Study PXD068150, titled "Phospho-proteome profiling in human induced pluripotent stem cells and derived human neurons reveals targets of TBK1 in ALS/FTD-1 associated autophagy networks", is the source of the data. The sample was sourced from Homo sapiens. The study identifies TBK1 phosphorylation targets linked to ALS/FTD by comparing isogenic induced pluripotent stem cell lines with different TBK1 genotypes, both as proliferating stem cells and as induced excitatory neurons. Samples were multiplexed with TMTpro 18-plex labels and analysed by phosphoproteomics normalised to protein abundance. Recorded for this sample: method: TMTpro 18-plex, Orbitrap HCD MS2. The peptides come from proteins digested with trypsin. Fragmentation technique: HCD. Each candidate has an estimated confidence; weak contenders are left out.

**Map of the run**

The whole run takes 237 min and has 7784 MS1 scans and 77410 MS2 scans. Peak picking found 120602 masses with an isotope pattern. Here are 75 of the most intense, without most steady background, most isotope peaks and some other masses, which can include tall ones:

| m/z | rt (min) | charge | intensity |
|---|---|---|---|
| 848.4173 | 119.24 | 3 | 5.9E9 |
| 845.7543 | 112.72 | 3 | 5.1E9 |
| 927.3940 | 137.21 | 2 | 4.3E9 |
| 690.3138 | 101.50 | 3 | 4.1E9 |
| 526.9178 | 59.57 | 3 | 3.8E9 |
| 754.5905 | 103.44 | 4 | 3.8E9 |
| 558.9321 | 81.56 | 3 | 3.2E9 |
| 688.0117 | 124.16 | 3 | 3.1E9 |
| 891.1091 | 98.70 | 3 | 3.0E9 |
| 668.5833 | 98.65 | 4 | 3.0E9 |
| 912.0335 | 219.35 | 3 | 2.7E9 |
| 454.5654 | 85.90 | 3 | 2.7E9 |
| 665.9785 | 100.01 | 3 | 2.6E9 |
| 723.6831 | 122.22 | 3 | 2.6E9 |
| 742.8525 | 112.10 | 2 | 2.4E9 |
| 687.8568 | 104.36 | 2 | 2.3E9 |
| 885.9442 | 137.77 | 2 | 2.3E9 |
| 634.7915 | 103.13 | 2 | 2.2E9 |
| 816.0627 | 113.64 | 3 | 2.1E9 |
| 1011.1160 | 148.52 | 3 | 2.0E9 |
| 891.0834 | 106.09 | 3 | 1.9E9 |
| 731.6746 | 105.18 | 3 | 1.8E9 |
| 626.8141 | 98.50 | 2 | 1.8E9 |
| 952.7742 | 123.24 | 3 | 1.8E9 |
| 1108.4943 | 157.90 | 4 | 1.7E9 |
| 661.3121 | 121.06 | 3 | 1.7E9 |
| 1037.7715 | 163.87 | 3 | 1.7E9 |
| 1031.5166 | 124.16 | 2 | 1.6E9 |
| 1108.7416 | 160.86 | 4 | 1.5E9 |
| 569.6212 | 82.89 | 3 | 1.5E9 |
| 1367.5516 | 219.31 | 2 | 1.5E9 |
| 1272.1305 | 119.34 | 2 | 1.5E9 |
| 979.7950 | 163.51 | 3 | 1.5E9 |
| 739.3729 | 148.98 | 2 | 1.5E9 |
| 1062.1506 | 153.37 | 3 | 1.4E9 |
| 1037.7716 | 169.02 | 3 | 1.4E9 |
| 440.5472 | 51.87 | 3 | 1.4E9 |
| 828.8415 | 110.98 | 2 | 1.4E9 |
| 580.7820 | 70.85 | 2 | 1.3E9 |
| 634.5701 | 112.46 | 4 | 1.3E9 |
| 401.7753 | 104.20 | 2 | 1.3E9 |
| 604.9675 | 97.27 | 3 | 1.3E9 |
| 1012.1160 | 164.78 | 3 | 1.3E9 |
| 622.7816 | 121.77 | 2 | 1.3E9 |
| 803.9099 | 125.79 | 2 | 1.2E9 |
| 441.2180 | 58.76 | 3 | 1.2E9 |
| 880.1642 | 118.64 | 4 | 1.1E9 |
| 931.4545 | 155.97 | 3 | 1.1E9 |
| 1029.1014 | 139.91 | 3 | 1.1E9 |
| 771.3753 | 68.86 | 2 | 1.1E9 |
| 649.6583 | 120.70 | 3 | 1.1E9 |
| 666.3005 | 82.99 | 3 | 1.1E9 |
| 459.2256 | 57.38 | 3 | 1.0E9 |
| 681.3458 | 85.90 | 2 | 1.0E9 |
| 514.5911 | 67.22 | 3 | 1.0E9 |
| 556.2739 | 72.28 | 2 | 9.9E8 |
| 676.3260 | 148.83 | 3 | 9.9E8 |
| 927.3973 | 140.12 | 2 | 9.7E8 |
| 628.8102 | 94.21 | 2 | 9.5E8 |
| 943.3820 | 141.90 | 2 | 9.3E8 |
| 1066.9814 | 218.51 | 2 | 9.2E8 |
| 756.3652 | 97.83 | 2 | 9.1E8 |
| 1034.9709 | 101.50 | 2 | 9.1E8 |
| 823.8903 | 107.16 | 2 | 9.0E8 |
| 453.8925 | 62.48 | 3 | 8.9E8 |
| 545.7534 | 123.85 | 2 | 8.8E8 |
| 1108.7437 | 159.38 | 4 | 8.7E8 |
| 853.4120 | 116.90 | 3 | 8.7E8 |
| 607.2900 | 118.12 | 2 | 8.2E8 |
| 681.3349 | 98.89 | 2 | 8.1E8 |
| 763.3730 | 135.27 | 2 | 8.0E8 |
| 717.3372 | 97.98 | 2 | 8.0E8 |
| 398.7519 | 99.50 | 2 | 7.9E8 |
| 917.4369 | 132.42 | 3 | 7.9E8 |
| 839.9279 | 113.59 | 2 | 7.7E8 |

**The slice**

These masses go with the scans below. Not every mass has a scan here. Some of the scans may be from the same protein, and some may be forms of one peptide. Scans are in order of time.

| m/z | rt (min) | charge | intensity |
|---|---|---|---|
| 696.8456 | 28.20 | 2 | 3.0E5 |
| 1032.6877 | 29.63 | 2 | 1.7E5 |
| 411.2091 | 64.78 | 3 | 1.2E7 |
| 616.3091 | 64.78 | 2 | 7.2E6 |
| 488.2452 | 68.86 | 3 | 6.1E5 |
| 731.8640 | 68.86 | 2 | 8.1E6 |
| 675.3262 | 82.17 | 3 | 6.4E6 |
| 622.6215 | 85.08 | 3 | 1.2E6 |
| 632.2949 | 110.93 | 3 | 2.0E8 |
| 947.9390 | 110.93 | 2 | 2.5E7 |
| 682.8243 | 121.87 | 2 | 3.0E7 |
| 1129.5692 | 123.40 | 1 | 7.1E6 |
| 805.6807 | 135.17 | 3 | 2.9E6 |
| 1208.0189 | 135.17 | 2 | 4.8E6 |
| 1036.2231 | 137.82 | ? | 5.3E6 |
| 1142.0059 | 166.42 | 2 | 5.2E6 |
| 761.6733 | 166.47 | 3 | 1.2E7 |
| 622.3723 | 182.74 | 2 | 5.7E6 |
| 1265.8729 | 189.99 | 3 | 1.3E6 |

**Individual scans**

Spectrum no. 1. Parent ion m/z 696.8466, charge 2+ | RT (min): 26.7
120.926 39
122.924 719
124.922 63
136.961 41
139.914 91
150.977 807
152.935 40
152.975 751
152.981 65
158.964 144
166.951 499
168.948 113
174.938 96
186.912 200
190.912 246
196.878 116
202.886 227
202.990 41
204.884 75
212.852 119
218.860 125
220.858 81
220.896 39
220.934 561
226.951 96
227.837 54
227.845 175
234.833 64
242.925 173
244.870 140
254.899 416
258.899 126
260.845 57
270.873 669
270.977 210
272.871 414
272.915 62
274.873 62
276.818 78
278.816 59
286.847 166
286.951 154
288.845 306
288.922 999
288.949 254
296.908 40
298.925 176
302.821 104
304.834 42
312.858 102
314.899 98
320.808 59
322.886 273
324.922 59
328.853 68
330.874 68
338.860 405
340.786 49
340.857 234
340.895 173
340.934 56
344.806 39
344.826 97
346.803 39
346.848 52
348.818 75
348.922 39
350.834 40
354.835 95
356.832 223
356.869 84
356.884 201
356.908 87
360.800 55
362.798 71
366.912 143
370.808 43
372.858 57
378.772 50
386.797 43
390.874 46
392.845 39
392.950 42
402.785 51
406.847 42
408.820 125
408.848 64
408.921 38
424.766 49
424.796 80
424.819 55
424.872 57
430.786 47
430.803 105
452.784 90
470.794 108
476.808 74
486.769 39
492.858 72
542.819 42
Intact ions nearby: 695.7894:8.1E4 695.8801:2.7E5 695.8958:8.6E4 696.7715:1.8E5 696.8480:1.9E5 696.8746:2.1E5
Best candidate: unidentified

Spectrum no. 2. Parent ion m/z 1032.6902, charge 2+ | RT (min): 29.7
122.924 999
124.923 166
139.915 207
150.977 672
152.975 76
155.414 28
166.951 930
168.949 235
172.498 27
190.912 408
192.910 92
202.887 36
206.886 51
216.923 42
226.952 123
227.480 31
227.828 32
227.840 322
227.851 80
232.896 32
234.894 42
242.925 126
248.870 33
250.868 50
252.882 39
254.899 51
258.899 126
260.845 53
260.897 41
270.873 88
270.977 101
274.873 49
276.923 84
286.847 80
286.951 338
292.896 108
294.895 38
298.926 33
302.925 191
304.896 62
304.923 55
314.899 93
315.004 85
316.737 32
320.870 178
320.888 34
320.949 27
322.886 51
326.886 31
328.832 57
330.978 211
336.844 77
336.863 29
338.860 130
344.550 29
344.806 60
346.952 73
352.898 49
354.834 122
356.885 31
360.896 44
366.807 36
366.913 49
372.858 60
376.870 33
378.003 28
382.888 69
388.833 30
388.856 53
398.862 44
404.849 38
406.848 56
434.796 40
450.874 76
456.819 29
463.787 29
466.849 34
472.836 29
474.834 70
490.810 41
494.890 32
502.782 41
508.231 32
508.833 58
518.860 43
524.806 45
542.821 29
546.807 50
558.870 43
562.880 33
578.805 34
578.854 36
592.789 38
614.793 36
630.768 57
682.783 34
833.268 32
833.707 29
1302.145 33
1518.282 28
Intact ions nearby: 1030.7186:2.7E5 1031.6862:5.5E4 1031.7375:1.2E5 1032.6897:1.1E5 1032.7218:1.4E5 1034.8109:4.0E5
Best candidate: unknown

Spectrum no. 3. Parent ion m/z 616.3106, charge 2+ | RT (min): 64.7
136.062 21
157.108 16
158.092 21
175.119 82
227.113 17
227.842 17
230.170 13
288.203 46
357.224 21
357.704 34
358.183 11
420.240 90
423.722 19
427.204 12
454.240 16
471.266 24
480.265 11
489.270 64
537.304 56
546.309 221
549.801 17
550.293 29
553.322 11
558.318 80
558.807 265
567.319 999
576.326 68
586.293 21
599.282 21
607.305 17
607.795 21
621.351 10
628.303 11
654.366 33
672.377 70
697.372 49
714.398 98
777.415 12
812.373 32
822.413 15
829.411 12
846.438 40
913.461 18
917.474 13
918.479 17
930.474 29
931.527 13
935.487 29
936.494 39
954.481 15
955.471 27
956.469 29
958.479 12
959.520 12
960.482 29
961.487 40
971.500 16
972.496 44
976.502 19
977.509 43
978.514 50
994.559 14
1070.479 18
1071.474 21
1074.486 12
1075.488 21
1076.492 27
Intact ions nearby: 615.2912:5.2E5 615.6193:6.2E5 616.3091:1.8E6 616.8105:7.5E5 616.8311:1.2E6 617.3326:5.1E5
Best candidate: [TMTpro]-DSRNS[Phospho]LR
Match probability: 0.99
Peak identities: 175.119 -> y1; 288.203 -> y2; 812.373 -> y6; 420.240 -> b1; 777.415 -> b4; 157.108 -> y1-H2O; 158.092 -> y1-NH3; 357.224 -> y3-H3PO4; 471.266 -> y4-H3PO4; 714.398 -> y6-H3PO4; 357.704 -> y6-H3PO4^2; 846.438 -> b5-H3PO4; 423.722 -> b5-H3PO4^2; 959.520 -> b6-H3PO4; 480.265 -> b6-H3PO4^2; 567.319 -> prec-H3PO4^2; 607.305 -> prec-H2O^2; 607.795 -> prec-NH3^2; 358.183 -> internal-SRN

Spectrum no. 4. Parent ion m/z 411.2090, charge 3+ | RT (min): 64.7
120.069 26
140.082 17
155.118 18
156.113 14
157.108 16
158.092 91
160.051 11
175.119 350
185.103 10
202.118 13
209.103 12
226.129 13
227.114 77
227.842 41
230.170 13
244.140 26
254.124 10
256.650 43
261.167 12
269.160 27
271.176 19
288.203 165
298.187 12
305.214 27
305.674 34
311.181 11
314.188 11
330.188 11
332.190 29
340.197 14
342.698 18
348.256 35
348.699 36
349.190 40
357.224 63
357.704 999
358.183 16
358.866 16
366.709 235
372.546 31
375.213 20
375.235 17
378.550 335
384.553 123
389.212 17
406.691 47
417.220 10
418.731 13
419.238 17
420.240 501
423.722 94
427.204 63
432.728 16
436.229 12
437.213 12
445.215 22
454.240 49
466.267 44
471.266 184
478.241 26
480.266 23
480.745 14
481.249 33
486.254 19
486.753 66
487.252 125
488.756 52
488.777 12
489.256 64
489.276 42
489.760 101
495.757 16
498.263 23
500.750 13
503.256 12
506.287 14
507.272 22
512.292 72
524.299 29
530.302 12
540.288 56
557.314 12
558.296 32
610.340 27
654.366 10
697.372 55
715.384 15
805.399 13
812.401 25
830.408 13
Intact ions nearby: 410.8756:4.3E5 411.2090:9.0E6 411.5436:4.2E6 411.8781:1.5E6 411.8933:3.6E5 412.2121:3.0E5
The same neutral mass as scan 3, at another charge and at about the same time. Shared peaks include scan 3's b1, y1 and y2.
Best candidate: [TMTpro]-DSRNS[Phospho]LR
Match probability: 0.98
Peak identities: 175.119 -> y1; 288.203 -> y2; 406.691 -> y6^2; 420.240 -> b1; 507.272 -> b2; 332.190 -> b3^2; 389.212 -> b4^2; 157.108 -> y1-H2O; 158.092 -> y1-NH3; 271.176 -> y2-NH3; 357.224 -> y3-H3PO4; 471.266 -> y4-H3PO4; 314.188 -> y5-H3PO4^2; 357.704 -> y6-H3PO4^2; 423.722 -> b5-H3PO4^2; 480.266 -> b6-H3PO4^2; 378.550 -> prec-H3PO4^3; 226.129 -> internal-SR-H2O; 244.140 -> internal-SR; 358.183 -> internal-SRN; 305.214 -> cleaved tag

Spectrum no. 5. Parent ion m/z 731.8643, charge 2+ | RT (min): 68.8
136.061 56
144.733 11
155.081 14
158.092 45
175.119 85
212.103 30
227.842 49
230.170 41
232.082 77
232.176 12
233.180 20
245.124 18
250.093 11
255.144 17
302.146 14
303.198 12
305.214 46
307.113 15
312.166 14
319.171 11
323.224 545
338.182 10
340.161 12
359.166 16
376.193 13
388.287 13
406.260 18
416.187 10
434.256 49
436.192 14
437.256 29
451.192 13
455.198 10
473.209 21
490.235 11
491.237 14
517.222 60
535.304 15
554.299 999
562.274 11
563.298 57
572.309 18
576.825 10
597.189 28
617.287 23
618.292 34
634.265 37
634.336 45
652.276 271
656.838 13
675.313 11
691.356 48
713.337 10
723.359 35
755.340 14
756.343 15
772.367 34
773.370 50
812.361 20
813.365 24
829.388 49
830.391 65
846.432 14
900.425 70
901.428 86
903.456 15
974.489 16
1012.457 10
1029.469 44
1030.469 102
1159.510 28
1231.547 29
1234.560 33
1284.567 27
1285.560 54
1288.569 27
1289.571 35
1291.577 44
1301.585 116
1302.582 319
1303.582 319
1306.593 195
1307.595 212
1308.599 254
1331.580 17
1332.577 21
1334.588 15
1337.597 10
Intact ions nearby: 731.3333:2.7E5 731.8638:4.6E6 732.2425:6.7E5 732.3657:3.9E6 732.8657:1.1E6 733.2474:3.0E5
Best candidate: [TMTpro]-EEAGPGGAGGGGSR
Match probability: 0.90
Peak identities: 175.119 -> y1; 319.171 -> y3; 376.193 -> y4; 490.235 -> y6; 618.292 -> y8; 675.313 -> y9; 772.367 -> y10; 829.388 -> y11; 900.425 -> y12; 1029.469 -> y13; 434.256 -> b1; 563.298 -> b2; 634.336 -> b3; 691.356 -> b4; 158.092 -> y1-NH3; 245.124 -> y2-NH3; 302.146 -> y3-NH3; 359.166 -> y4-NH3; 416.187 -> y5-NH3; 473.209 -> y6-NH3; 755.340 -> y10-NH3; 812.361 -> y11-NH3; 406.260 -> a1; 535.304 -> a2; 305.214 -> cleaved tag

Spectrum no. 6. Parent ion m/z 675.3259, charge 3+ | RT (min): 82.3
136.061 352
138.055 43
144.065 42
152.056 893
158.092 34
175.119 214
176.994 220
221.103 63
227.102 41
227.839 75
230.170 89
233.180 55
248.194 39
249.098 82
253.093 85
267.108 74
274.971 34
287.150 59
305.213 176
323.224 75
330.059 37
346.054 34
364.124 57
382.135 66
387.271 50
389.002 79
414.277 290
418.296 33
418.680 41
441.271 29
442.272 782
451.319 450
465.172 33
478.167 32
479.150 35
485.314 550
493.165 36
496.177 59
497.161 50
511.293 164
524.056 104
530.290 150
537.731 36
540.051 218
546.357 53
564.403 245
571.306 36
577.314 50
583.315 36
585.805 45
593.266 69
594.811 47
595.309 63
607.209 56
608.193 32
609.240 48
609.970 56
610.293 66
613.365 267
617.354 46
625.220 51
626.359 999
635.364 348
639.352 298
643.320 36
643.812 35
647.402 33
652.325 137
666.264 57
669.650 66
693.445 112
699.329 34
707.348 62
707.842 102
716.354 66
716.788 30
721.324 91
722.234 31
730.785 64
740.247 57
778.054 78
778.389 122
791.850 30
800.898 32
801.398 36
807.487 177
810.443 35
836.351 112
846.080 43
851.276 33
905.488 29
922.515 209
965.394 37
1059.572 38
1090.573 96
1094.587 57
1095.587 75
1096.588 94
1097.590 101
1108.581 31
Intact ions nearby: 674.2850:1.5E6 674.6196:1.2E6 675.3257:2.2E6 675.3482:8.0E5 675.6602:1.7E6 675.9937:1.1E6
Best candidate: [TMTpro]-HC[Trioxidation]QDEHDNEIK[TMTpro]
Match probability: 0.90
Peak identities: 451.319 -> y1; 564.403 -> y2; 693.445 -> y3; 807.487 -> y4; 922.515 -> y5; 1059.572 -> y6; 530.290 -> y6^2; 594.811 -> y7^2; 652.325 -> y8^2; 716.354 -> y9^2; 791.850 -> y10^2; 442.272 -> b1; 593.266 -> b2; 721.324 -> b3; 836.351 -> b4; 418.680 -> b4^2; 965.394 -> b5; 609.240 -> b7^2; 666.264 -> b8^2; 730.785 -> b9^2; 905.488 -> y5-NH3; 585.805 -> y7-H2O^2; 643.320 -> y8-H2O^2; 643.812 -> y8-NH3^2; 707.348 -> y9-H2O^2; 707.842 -> y9-NH3^2; 414.277 -> a1; 669.650 -> prec-NH3^3; 364.124 -> internal-DEH-H2O; 382.135 -> internal-DEH; 496.177 -> internal-EHDN; 497.161 -> internal-DEHD; 305.213 -> cleaved tag; 595.309 -> y7^2 iso1

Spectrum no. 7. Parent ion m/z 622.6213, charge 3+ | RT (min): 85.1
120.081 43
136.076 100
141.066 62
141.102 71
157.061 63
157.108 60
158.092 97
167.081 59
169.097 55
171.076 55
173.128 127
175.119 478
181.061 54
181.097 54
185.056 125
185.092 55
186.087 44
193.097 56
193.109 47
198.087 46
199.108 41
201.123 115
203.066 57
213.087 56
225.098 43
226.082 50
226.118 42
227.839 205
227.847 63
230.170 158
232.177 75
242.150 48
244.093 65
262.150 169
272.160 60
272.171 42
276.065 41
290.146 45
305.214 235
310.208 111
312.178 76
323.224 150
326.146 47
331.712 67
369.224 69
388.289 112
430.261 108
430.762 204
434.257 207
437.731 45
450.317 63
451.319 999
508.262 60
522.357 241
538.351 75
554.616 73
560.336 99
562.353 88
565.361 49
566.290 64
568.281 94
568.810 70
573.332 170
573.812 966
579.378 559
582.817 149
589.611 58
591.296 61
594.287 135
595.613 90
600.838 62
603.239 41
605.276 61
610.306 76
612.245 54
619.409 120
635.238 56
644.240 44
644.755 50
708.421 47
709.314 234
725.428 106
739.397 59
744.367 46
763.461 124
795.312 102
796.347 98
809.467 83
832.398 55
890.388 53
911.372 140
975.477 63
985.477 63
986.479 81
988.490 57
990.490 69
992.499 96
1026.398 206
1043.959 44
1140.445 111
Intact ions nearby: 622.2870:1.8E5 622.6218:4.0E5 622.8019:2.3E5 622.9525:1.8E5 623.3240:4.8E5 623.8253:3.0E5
Best candidate: [TMTpro]-EC[Carbamidomethyl]DSDDNM[Oxidation]GAK[TMTpro]
Match probability: 0.99
Peak identities: 451.319 -> y1; 522.357 -> y2; 579.378 -> y3; 434.257 -> b1; 594.287 -> b2; 709.314 -> b3; 796.347 -> b4; 911.372 -> b5; 1026.398 -> b6; 1140.445 -> b7; 562.353 -> y3-NH3; 566.290 -> a2; 305.214 -> cleaved tag

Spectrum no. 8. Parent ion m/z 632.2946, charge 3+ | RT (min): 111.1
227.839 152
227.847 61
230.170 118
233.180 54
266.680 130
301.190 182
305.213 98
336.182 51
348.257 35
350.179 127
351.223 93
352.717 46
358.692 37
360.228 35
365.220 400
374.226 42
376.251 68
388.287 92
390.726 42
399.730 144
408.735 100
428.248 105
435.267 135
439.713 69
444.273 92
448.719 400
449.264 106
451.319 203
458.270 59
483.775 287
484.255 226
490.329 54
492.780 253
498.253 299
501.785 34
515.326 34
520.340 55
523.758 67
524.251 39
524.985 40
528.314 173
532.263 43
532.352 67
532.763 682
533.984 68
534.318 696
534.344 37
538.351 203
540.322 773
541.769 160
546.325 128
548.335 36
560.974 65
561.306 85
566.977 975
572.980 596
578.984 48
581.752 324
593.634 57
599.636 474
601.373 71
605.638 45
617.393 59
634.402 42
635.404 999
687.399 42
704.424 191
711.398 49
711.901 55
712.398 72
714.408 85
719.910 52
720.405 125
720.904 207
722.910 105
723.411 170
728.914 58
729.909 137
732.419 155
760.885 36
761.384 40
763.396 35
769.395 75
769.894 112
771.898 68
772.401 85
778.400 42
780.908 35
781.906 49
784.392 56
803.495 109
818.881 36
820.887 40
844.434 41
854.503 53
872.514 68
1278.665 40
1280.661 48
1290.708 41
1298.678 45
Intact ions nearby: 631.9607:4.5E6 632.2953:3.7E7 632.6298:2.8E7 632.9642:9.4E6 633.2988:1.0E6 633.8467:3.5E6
Best candidate: [TMTpro]-ARS[Phospho]QS[Phospho]VS[Phospho]PSK[TMTpro]
Match probability: 0.99
Peak identities: 451.319 -> y1; 538.351 -> y2; 635.404 -> y3; 376.251 -> b1; 532.352 -> b2; 266.680 -> b2^2; 350.179 -> b3^2; 520.340 -> y2-H2O; 617.393 -> y3-H2O; 704.424 -> y4-H3PO4; 784.392 -> y4-H2O; 352.717 -> y4-H3PO4^2; 803.495 -> y5-H3PO4; 515.326 -> b2-NH3; 601.373 -> b3-H3PO4; 301.190 -> b3-H3PO4^2; 365.220 -> b4-H3PO4^2; 448.719 -> b5-H3PO4^2; 498.253 -> b6-H3PO4^2; 581.752 -> b7-H3PO4^2; 348.257 -> a1; 599.636 -> prec-H3PO4^3; 305.213 -> cleaved tag

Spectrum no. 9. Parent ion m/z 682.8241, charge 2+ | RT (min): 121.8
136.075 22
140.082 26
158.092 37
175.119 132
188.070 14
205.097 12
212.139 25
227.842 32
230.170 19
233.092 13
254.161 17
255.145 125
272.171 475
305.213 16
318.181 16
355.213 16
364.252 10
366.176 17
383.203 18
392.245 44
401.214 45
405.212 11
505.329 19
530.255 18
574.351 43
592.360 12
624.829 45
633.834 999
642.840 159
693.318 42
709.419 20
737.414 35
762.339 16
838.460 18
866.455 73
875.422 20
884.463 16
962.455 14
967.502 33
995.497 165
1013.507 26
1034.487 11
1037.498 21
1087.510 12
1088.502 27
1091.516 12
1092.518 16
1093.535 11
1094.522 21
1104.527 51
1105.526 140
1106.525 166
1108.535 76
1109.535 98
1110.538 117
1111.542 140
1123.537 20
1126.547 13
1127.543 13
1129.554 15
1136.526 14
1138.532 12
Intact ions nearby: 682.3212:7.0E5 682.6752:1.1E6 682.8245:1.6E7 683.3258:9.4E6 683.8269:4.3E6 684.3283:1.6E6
Best candidate: [TMTpro]-SLS[Phospho]YEEPR
Match probability: 0.99
Peak identities: 175.119 -> y1; 272.171 -> y2; 401.214 -> y3; 530.255 -> y4; 693.318 -> y5; 392.245 -> b1; 505.329 -> b2; 158.092 -> y1-NH3; 254.161 -> y2-H2O; 255.145 -> y2-NH3; 383.203 -> y3-H2O; 762.339 -> y6-H3PO4; 875.422 -> y7-H3PO4; 574.351 -> b3-H3PO4; 737.414 -> b4-H3PO4; 866.455 -> b5-H3PO4; 995.497 -> b6-H3PO4; 364.252 -> a1; 633.834 -> prec-H3PO4^2; 136.075 -> immonium Y; 305.213 -> cleaved tag

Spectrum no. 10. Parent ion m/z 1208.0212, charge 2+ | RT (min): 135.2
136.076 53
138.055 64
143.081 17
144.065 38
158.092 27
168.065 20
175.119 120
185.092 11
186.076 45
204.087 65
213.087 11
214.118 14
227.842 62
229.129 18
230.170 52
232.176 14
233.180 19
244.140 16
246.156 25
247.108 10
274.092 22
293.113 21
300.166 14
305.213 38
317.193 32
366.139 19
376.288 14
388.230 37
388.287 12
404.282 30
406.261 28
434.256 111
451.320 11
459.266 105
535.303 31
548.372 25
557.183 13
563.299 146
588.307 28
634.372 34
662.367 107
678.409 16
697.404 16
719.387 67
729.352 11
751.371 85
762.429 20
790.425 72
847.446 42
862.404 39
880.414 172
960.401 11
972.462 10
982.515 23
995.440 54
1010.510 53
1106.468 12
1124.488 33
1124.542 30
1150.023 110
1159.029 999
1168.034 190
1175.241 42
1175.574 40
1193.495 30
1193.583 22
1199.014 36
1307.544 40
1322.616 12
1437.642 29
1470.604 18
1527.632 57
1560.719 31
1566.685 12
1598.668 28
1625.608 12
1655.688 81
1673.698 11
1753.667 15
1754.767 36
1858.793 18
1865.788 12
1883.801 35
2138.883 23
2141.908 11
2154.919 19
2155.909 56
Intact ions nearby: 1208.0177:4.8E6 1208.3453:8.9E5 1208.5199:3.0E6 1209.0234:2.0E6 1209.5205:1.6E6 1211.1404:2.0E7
Best candidate: [TMTpro]-EEVGAGYNS[Phospho]EDEYEAAAAR
Match probability: 0.99
Peak identities: 175.119 -> y1; 246.156 -> y2; 317.193 -> y3; 388.230 -> y4; 459.266 -> y5; 588.307 -> y6; 751.371 -> y7; 880.414 -> y8; 995.440 -> y9; 1124.488 -> y10; 1625.608 -> y14; 1753.667 -> y16; 434.256 -> b1; 563.299 -> b2; 662.367 -> b3; 719.387 -> b4; 790.425 -> b5; 847.446 -> b6; 1010.510 -> b7; 1124.542 -> b8; 158.092 -> y1-NH3; 229.129 -> y2-NH3; 300.166 -> y3-NH3; 862.404 -> y8-H2O; 1106.468 -> y10-H2O; 1193.495 -> y11-H3PO4; 1307.544 -> y12-H3PO4; 1470.604 -> y13-H3PO4; 1527.632 -> y14-H3PO4; 1598.668 -> y15-H3PO4; 1655.688 -> y16-H3PO4; 1754.767 -> y17-H3PO4; 1883.801 -> y18-H3PO4; 1193.583 -> b9-H3PO4; 1322.616 -> b10-H3PO4; 1437.642 -> b11-H3PO4; 1566.685 -> b12-H3PO4; 1858.793 -> b14-H3PO4; 406.261 -> a1; 535.303 -> a2; 634.372 -> a3; 762.429 -> a5; 982.515 -> a7; 1159.029 -> prec-H3PO4^2; 1199.014 -> prec-H2O^2; 143.081 -> internal-AA; 214.118 -> internal-AAA; 293.113 -> internal-EY; 136.076 -> immonium Y; 305.213 -> cleaved tag

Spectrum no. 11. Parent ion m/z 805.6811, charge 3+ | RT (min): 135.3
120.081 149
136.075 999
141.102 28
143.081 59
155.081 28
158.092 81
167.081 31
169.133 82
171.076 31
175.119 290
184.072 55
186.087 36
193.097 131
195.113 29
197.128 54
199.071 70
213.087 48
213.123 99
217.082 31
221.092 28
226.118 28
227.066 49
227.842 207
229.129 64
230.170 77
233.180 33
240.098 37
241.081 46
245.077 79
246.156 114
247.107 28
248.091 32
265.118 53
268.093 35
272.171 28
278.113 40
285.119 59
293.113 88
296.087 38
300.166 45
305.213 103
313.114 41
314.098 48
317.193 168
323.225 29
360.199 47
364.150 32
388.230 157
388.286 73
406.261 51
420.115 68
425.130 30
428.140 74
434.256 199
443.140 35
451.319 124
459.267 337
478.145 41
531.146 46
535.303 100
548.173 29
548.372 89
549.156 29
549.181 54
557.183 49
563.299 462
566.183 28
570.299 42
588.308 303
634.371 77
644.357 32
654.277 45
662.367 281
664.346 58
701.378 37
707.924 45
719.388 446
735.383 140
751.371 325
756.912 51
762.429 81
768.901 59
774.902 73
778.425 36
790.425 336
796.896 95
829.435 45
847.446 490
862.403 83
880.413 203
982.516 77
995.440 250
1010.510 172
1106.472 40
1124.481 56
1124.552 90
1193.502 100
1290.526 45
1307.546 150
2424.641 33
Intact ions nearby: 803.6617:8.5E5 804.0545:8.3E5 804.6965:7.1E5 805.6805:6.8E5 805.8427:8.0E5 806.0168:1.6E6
Same neutral mass as scan 10, in a different charge state and at about the same time. The peaks in common include that scan's y3, y4, y5, y6, y7, y8, y9 and y10.
Best candidate: [TMTpro]-EEVGAGYNS[Phospho]EDEYEAAAAR
Match probability: 0.99
Peak identities: 175.119 -> y1; 246.156 -> y2; 317.193 -> y3; 388.230 -> y4; 459.267 -> y5; 588.308 -> y6; 751.371 -> y7; 880.413 -> y8; 995.440 -> y9; 1124.481 -> y10; 434.256 -> b1; 563.299 -> b2; 662.367 -> b3; 719.388 -> b4; 790.425 -> b5; 847.446 -> b6; 1010.510 -> b7; 1124.552 -> b8; 158.092 -> y1-NH3; 229.129 -> y2-NH3; 300.166 -> y3-NH3; 570.299 -> y6-H2O; 862.403 -> y8-H2O; 1106.472 -> y10-H2O; 1193.502 -> y11-H3PO4; 1307.546 -> y12-H3PO4; 654.277 -> y12-H3PO4^2; 644.357 -> b3-H2O; 701.378 -> b4-H2O; 829.435 -> b6-H2O; 406.261 -> a1; 535.303 -> a2; 634.371 -> a3; 762.429 -> a5; 982.516 -> a7; 143.081 -> internal-AA; 186.087 -> internal-GAG; 193.097 -> internal-GY-CO; 217.082 -> internal-ED-CO; 221.092 -> internal-GY; 227.066 -> internal-ED-H2O; 245.077 -> internal-ED; 265.118 -> internal-EY-CO; 278.113 -> internal-YN; 293.113 -> internal-EY; 364.150 -> internal-YEA; 136.075 -> immonium Y; 305.213 -> cleaved tag

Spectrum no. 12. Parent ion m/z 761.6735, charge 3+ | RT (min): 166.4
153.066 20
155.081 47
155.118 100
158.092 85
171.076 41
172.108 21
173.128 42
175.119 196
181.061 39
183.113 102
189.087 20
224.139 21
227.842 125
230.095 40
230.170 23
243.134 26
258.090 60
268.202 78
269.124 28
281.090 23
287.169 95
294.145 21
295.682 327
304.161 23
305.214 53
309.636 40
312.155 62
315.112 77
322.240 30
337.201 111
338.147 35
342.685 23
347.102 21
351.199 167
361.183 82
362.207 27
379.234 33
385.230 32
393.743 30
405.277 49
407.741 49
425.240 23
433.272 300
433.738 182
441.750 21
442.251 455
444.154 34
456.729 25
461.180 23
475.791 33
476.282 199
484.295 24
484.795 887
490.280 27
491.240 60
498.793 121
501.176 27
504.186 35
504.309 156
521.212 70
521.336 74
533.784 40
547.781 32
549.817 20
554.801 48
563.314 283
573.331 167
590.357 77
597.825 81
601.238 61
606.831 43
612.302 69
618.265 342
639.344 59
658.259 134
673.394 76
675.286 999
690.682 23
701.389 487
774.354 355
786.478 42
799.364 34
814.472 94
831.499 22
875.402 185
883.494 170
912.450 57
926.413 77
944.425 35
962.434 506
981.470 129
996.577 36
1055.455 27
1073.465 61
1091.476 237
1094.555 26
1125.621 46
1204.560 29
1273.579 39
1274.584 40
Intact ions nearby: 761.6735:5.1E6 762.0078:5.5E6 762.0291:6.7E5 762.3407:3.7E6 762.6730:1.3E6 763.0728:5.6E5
Best candidate: [TMTpro]-QAS[Phospho]QLS[Phospho]LESTVGPC[Carbamidomethyl]GER
Match probability: 0.99
Peak identities: 175.119 -> y1; 304.161 -> y2; 361.183 -> y3; 521.212 -> y4; 618.265 -> y5; 309.636 -> y5^2; 675.286 -> y6; 338.147 -> y6^2; 774.354 -> y7; 875.402 -> y8; 962.434 -> y9; 1091.476 -> y10; 1204.560 -> y11; 433.272 -> b1; 504.309 -> b2; 799.364 -> b4; 912.450 -> b5; 158.092 -> y1-NH3; 504.186 -> y4-NH3; 601.238 -> y5-NH3; 658.259 -> y6-NH3; 944.425 -> y9-H2O; 1073.465 -> y10-H2O; 1273.579 -> y12-H3PO4; 573.331 -> b3-H3PO4; 701.389 -> b4-H3PO4; 814.472 -> b5-H3PO4; 981.470 -> b6-H3PO4; 1094.555 -> b7-H3PO4; 405.277 -> a1; 155.081 -> internal-GP; 171.076 -> internal-ST-H2O; 189.087 -> internal-ST; 230.095 -> internal-PC[Carbamidomethyl]-CO; 243.134 -> internal-LE; 258.090 -> internal-PC[Carbamidomethyl]; 281.090 -> internal-LS[Phospho]; 315.112 -> internal-GPC[Carbamidomethyl]; 347.102 -> internal-C[Carbamidomethyl]GE; 444.154 -> internal-PC[Carbamidomethyl]GE; 305.214 -> cleaved tag; 1274.584 -> y12-H3PO4 iso1

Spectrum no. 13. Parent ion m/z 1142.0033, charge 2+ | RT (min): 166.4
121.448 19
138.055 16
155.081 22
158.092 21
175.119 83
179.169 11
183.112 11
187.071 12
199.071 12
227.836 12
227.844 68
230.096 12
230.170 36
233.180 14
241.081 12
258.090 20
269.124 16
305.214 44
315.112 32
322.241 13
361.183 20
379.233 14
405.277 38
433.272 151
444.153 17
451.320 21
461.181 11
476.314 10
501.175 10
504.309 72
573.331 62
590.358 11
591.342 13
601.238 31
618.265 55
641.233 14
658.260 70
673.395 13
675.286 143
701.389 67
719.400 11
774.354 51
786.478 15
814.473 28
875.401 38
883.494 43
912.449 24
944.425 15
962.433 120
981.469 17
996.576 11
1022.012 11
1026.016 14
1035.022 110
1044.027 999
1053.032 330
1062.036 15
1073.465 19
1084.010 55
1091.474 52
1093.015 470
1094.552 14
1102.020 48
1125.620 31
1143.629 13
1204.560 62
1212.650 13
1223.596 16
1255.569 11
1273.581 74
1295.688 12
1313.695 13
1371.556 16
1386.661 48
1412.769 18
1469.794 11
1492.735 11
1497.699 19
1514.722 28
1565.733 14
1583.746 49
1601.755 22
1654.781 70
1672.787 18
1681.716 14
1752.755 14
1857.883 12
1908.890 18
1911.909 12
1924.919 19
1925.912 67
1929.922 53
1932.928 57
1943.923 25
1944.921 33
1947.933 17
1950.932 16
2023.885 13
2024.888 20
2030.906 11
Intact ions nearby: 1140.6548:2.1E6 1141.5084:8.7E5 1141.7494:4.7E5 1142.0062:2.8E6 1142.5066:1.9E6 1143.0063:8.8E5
Same neutral mass as scan 12, at another charge and at about the same time. The peaks in common include that scan's y3, y5, y6, y7, y8, y9, y10 and y11.
Best candidate: [TMTpro]-QAS[Phospho]QLS[Phospho]LESTVGPC[Carbamidomethyl]GER
Match probability: 0.99
Peak identities: 175.119 -> y1; 361.183 -> y3; 618.265 -> y5; 675.286 -> y6; 774.354 -> y7; 875.401 -> y8; 962.433 -> y9; 1091.474 -> y10; 1204.560 -> y11; 1371.556 -> y12; 433.272 -> b1; 504.309 -> b2; 912.449 -> b5; 158.092 -> y1-NH3; 601.238 -> y5-NH3; 658.260 -> y6-NH3; 944.425 -> y9-H2O; 1073.465 -> y10-H2O; 1273.581 -> y12-H3PO4; 1386.661 -> y13-H3PO4; 1514.722 -> y14-H3PO4; 1681.716 -> y15-H3PO4; 1752.755 -> y16-H3PO4; 573.331 -> b3-H3PO4; 701.389 -> b4-H3PO4; 814.473 -> b5-H3PO4; 981.469 -> b6-H3PO4; 1094.552 -> b7-H3PO4; 1223.596 -> b8-H3PO4; 405.277 -> a1; 476.314 -> a2; 1093.015 -> prec-H3PO4^2; 155.081 -> internal-GP; 187.071 -> internal-GE; 230.096 -> internal-PC[Carbamidomethyl]-CO; 258.090 -> internal-PC[Carbamidomethyl]; 315.112 -> internal-GPC[Carbamidomethyl]; 444.153 -> internal-PC[Carbamidomethyl]GE; 305.214 -> cleaved tag

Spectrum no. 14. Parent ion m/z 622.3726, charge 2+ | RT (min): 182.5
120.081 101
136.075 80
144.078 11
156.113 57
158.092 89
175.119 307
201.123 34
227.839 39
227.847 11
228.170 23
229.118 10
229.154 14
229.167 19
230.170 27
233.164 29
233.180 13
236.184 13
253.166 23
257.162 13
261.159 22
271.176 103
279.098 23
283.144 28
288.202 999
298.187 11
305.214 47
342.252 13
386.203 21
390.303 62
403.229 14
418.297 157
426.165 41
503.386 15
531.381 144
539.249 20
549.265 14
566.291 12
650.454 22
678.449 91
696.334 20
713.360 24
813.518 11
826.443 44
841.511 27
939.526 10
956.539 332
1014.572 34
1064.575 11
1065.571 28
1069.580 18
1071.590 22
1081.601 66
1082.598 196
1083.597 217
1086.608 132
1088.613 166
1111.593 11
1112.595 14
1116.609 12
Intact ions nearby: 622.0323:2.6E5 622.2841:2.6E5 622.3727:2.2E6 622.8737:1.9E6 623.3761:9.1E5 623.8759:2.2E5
Best candidate: [TMTpro]-LIFYDLR
Match probability: 0.45
Next best: [TMTpro]-LLFYDIR 0.45
The I/L forms fit the peaks equally well.
Peak identities, assuming the first: 175.119 -> y1; 288.202 -> y2; 403.229 -> y3; 566.291 -> y4; 713.360 -> y5; 826.443 -> y6; 418.297 -> b1; 531.381 -> b2; 678.449 -> b3; 841.511 -> b4; 956.539 -> b5; 158.092 -> y1-NH3; 271.176 -> y2-NH3; 386.203 -> y3-NH3; 549.265 -> y4-NH3; 696.334 -> y5-NH3; 390.303 -> a1; 503.386 -> a2; 650.454 -> a3; 813.518 -> a4; 201.123 -> internal-DL-CO; 229.118 -> internal-DL; 233.164 -> internal-IF-CO; 261.159 -> internal-IF; 279.098 -> internal-YD; 426.165 -> internal-FYD; 539.249 -> internal-IFYD; 120.081 -> immonium F; 136.075 -> immonium Y; 305.214 -> cleaved tag

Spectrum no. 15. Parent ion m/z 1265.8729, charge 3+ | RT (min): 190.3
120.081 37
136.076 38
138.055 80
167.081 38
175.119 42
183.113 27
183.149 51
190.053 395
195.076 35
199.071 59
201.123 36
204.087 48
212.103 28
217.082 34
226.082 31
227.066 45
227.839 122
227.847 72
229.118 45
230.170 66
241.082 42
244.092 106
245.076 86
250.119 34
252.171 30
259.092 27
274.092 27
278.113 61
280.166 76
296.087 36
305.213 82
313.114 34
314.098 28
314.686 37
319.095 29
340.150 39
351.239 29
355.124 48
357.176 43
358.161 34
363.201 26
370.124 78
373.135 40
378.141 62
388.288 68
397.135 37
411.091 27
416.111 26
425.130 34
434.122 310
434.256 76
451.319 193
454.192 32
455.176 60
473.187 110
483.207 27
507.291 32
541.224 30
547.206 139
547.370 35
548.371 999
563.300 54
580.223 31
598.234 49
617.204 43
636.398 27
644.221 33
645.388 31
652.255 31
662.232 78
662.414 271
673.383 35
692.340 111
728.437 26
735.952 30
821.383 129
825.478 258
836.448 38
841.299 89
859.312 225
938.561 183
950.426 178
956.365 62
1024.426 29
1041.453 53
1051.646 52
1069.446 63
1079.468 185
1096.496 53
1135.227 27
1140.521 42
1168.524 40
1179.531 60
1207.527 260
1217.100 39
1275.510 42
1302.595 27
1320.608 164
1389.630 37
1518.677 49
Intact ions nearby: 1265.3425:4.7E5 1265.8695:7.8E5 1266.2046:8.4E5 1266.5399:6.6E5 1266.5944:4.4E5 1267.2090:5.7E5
Best candidate: [TMTpro]-EEEEEEQIS[Phospho]ESES[Phospho]EDEENEIIYNPK[TMTpro]
Match probability: 0.40
Next best: [TMTpro]-EEEEEEQIS[Phospho]ES[Phospho]ESEDEENEIIYNPK[TMTpro] 0.35; [TMTpro]-EEEEEEQISES[Phospho]ES[Phospho]EDEENEIIYNPK[TMTpro] 0.25
The doubt is over which residue is modified.
Peak identities, assuming the first: 451.319 -> y1; 548.371 -> y2; 662.414 -> y3; 825.478 -> y4; 938.561 -> y5; 1051.646 -> y6; 434.256 -> b1; 563.300 -> b2; 692.340 -> b3; 821.383 -> b4; 950.426 -> b5; 1079.468 -> b6; 1207.527 -> b7; 1320.608 -> b8; 645.388 -> y3-NH3; 1302.595 -> b8-H2O; 1389.630 -> b9-H3PO4; 1518.677 -> b10-H3PO4; 1179.531 -> a7; 199.071 -> internal-ES-H2O; 212.103 -> internal-NP; 217.082 -> internal-ES; 226.082 -> internal-EN-H2O; 227.066 -> internal-ED-H2O; 241.082 -> internal-EE-H2O; 244.092 -> internal-EN; 245.076 -> internal-ED; 250.119 -> internal-YN-CO; 259.092 -> internal-EE; 278.113 -> internal-YN; 355.124 -> internal-EEN-H2O; 357.176 -> internal-NEI; 373.135 -> internal-EEN; 136.076 -> immonium Y; 305.213 -> cleaved tag

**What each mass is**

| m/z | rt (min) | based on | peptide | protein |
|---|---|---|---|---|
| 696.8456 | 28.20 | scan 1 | unknown | - |
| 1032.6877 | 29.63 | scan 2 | unknown | - |
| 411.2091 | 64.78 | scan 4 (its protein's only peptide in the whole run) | [TMTpro]-DSRNS[Phospho]LR | MARCHF7 (rests on one peptide) |
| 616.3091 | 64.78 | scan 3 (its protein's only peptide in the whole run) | [TMTpro]-DSRNS[Phospho]LR | MARCHF7 (rests on one peptide) |
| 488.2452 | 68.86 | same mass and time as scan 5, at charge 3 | [TMTpro]-EEAGPGGAGGGGSR | SFSWAP |
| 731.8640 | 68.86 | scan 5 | [TMTpro]-EEAGPGGAGGGGSR | SFSWAP |
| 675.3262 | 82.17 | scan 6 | [TMTpro]-HC[Trioxidation]QDEHDNEIK[TMTpro] | ZNF451 |
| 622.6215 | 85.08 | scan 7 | [TMTpro]-EC[Carbamidomethyl]DSDDNM[Oxidation]GAK[TMTpro] | ZNF451 |
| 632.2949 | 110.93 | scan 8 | [TMTpro]-ARS[Phospho]QS[Phospho]VS[Phospho]PSK[TMTpro] | SFSWAP |
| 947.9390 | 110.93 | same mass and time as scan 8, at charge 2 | [TMTpro]-ARS[Phospho]QS[Phospho]VS[Phospho]PSK[TMTpro] | SFSWAP |
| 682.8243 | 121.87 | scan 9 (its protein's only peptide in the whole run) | [TMTpro]-SLS[Phospho]YEEPR | DCP1B (rests on one peptide) |
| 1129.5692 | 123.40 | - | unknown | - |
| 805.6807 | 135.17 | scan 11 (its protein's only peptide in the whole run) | [TMTpro]-EEVGAGYNS[Phospho]EDEYEAAAAR | OTUD5 (rests on one peptide) |
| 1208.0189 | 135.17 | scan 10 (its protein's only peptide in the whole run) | [TMTpro]-EEVGAGYNS[Phospho]EDEYEAAAAR | OTUD5 (rests on one peptide) |
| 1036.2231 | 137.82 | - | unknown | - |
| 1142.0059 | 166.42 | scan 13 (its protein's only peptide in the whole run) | [TMTpro]-QAS[Phospho]QLS[Phospho]LESTVGPC[Carbamidomethyl]GER | RIMS4 (rests on one peptide) |
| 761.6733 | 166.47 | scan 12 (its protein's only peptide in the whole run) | [TMTpro]-QAS[Phospho]QLS[Phospho]LESTVGPC[Carbamidomethyl]GER | RIMS4 (rests on one peptide) |
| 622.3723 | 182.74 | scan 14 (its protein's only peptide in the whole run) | [TMTpro]-LIFYDLR (I or L uncertain) | DCAF12 (or a close relative) (rests on one peptide) |
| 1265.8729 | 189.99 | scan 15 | [TMTpro]-EEEEEEQIS[Phospho]ESES[Phospho]EDEENEIIYNPK[TMTpro] (site uncertain) | SF3A3 |

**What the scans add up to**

- Scans 5 and 8: 2 peptides of Splicing factor, suppressor of white-apricot homolog (SFSWAP, Q12872). These scans cover residues 19-32 and 864-873 of its 951 residues.
- Scans 6 and 7: 2 peptides of E3 SUMO-protein ligase ZNF451 (ZNF451, Q9Y4E5). These scans cover residues 654-664 and 1024-1034 of its 1061 residues.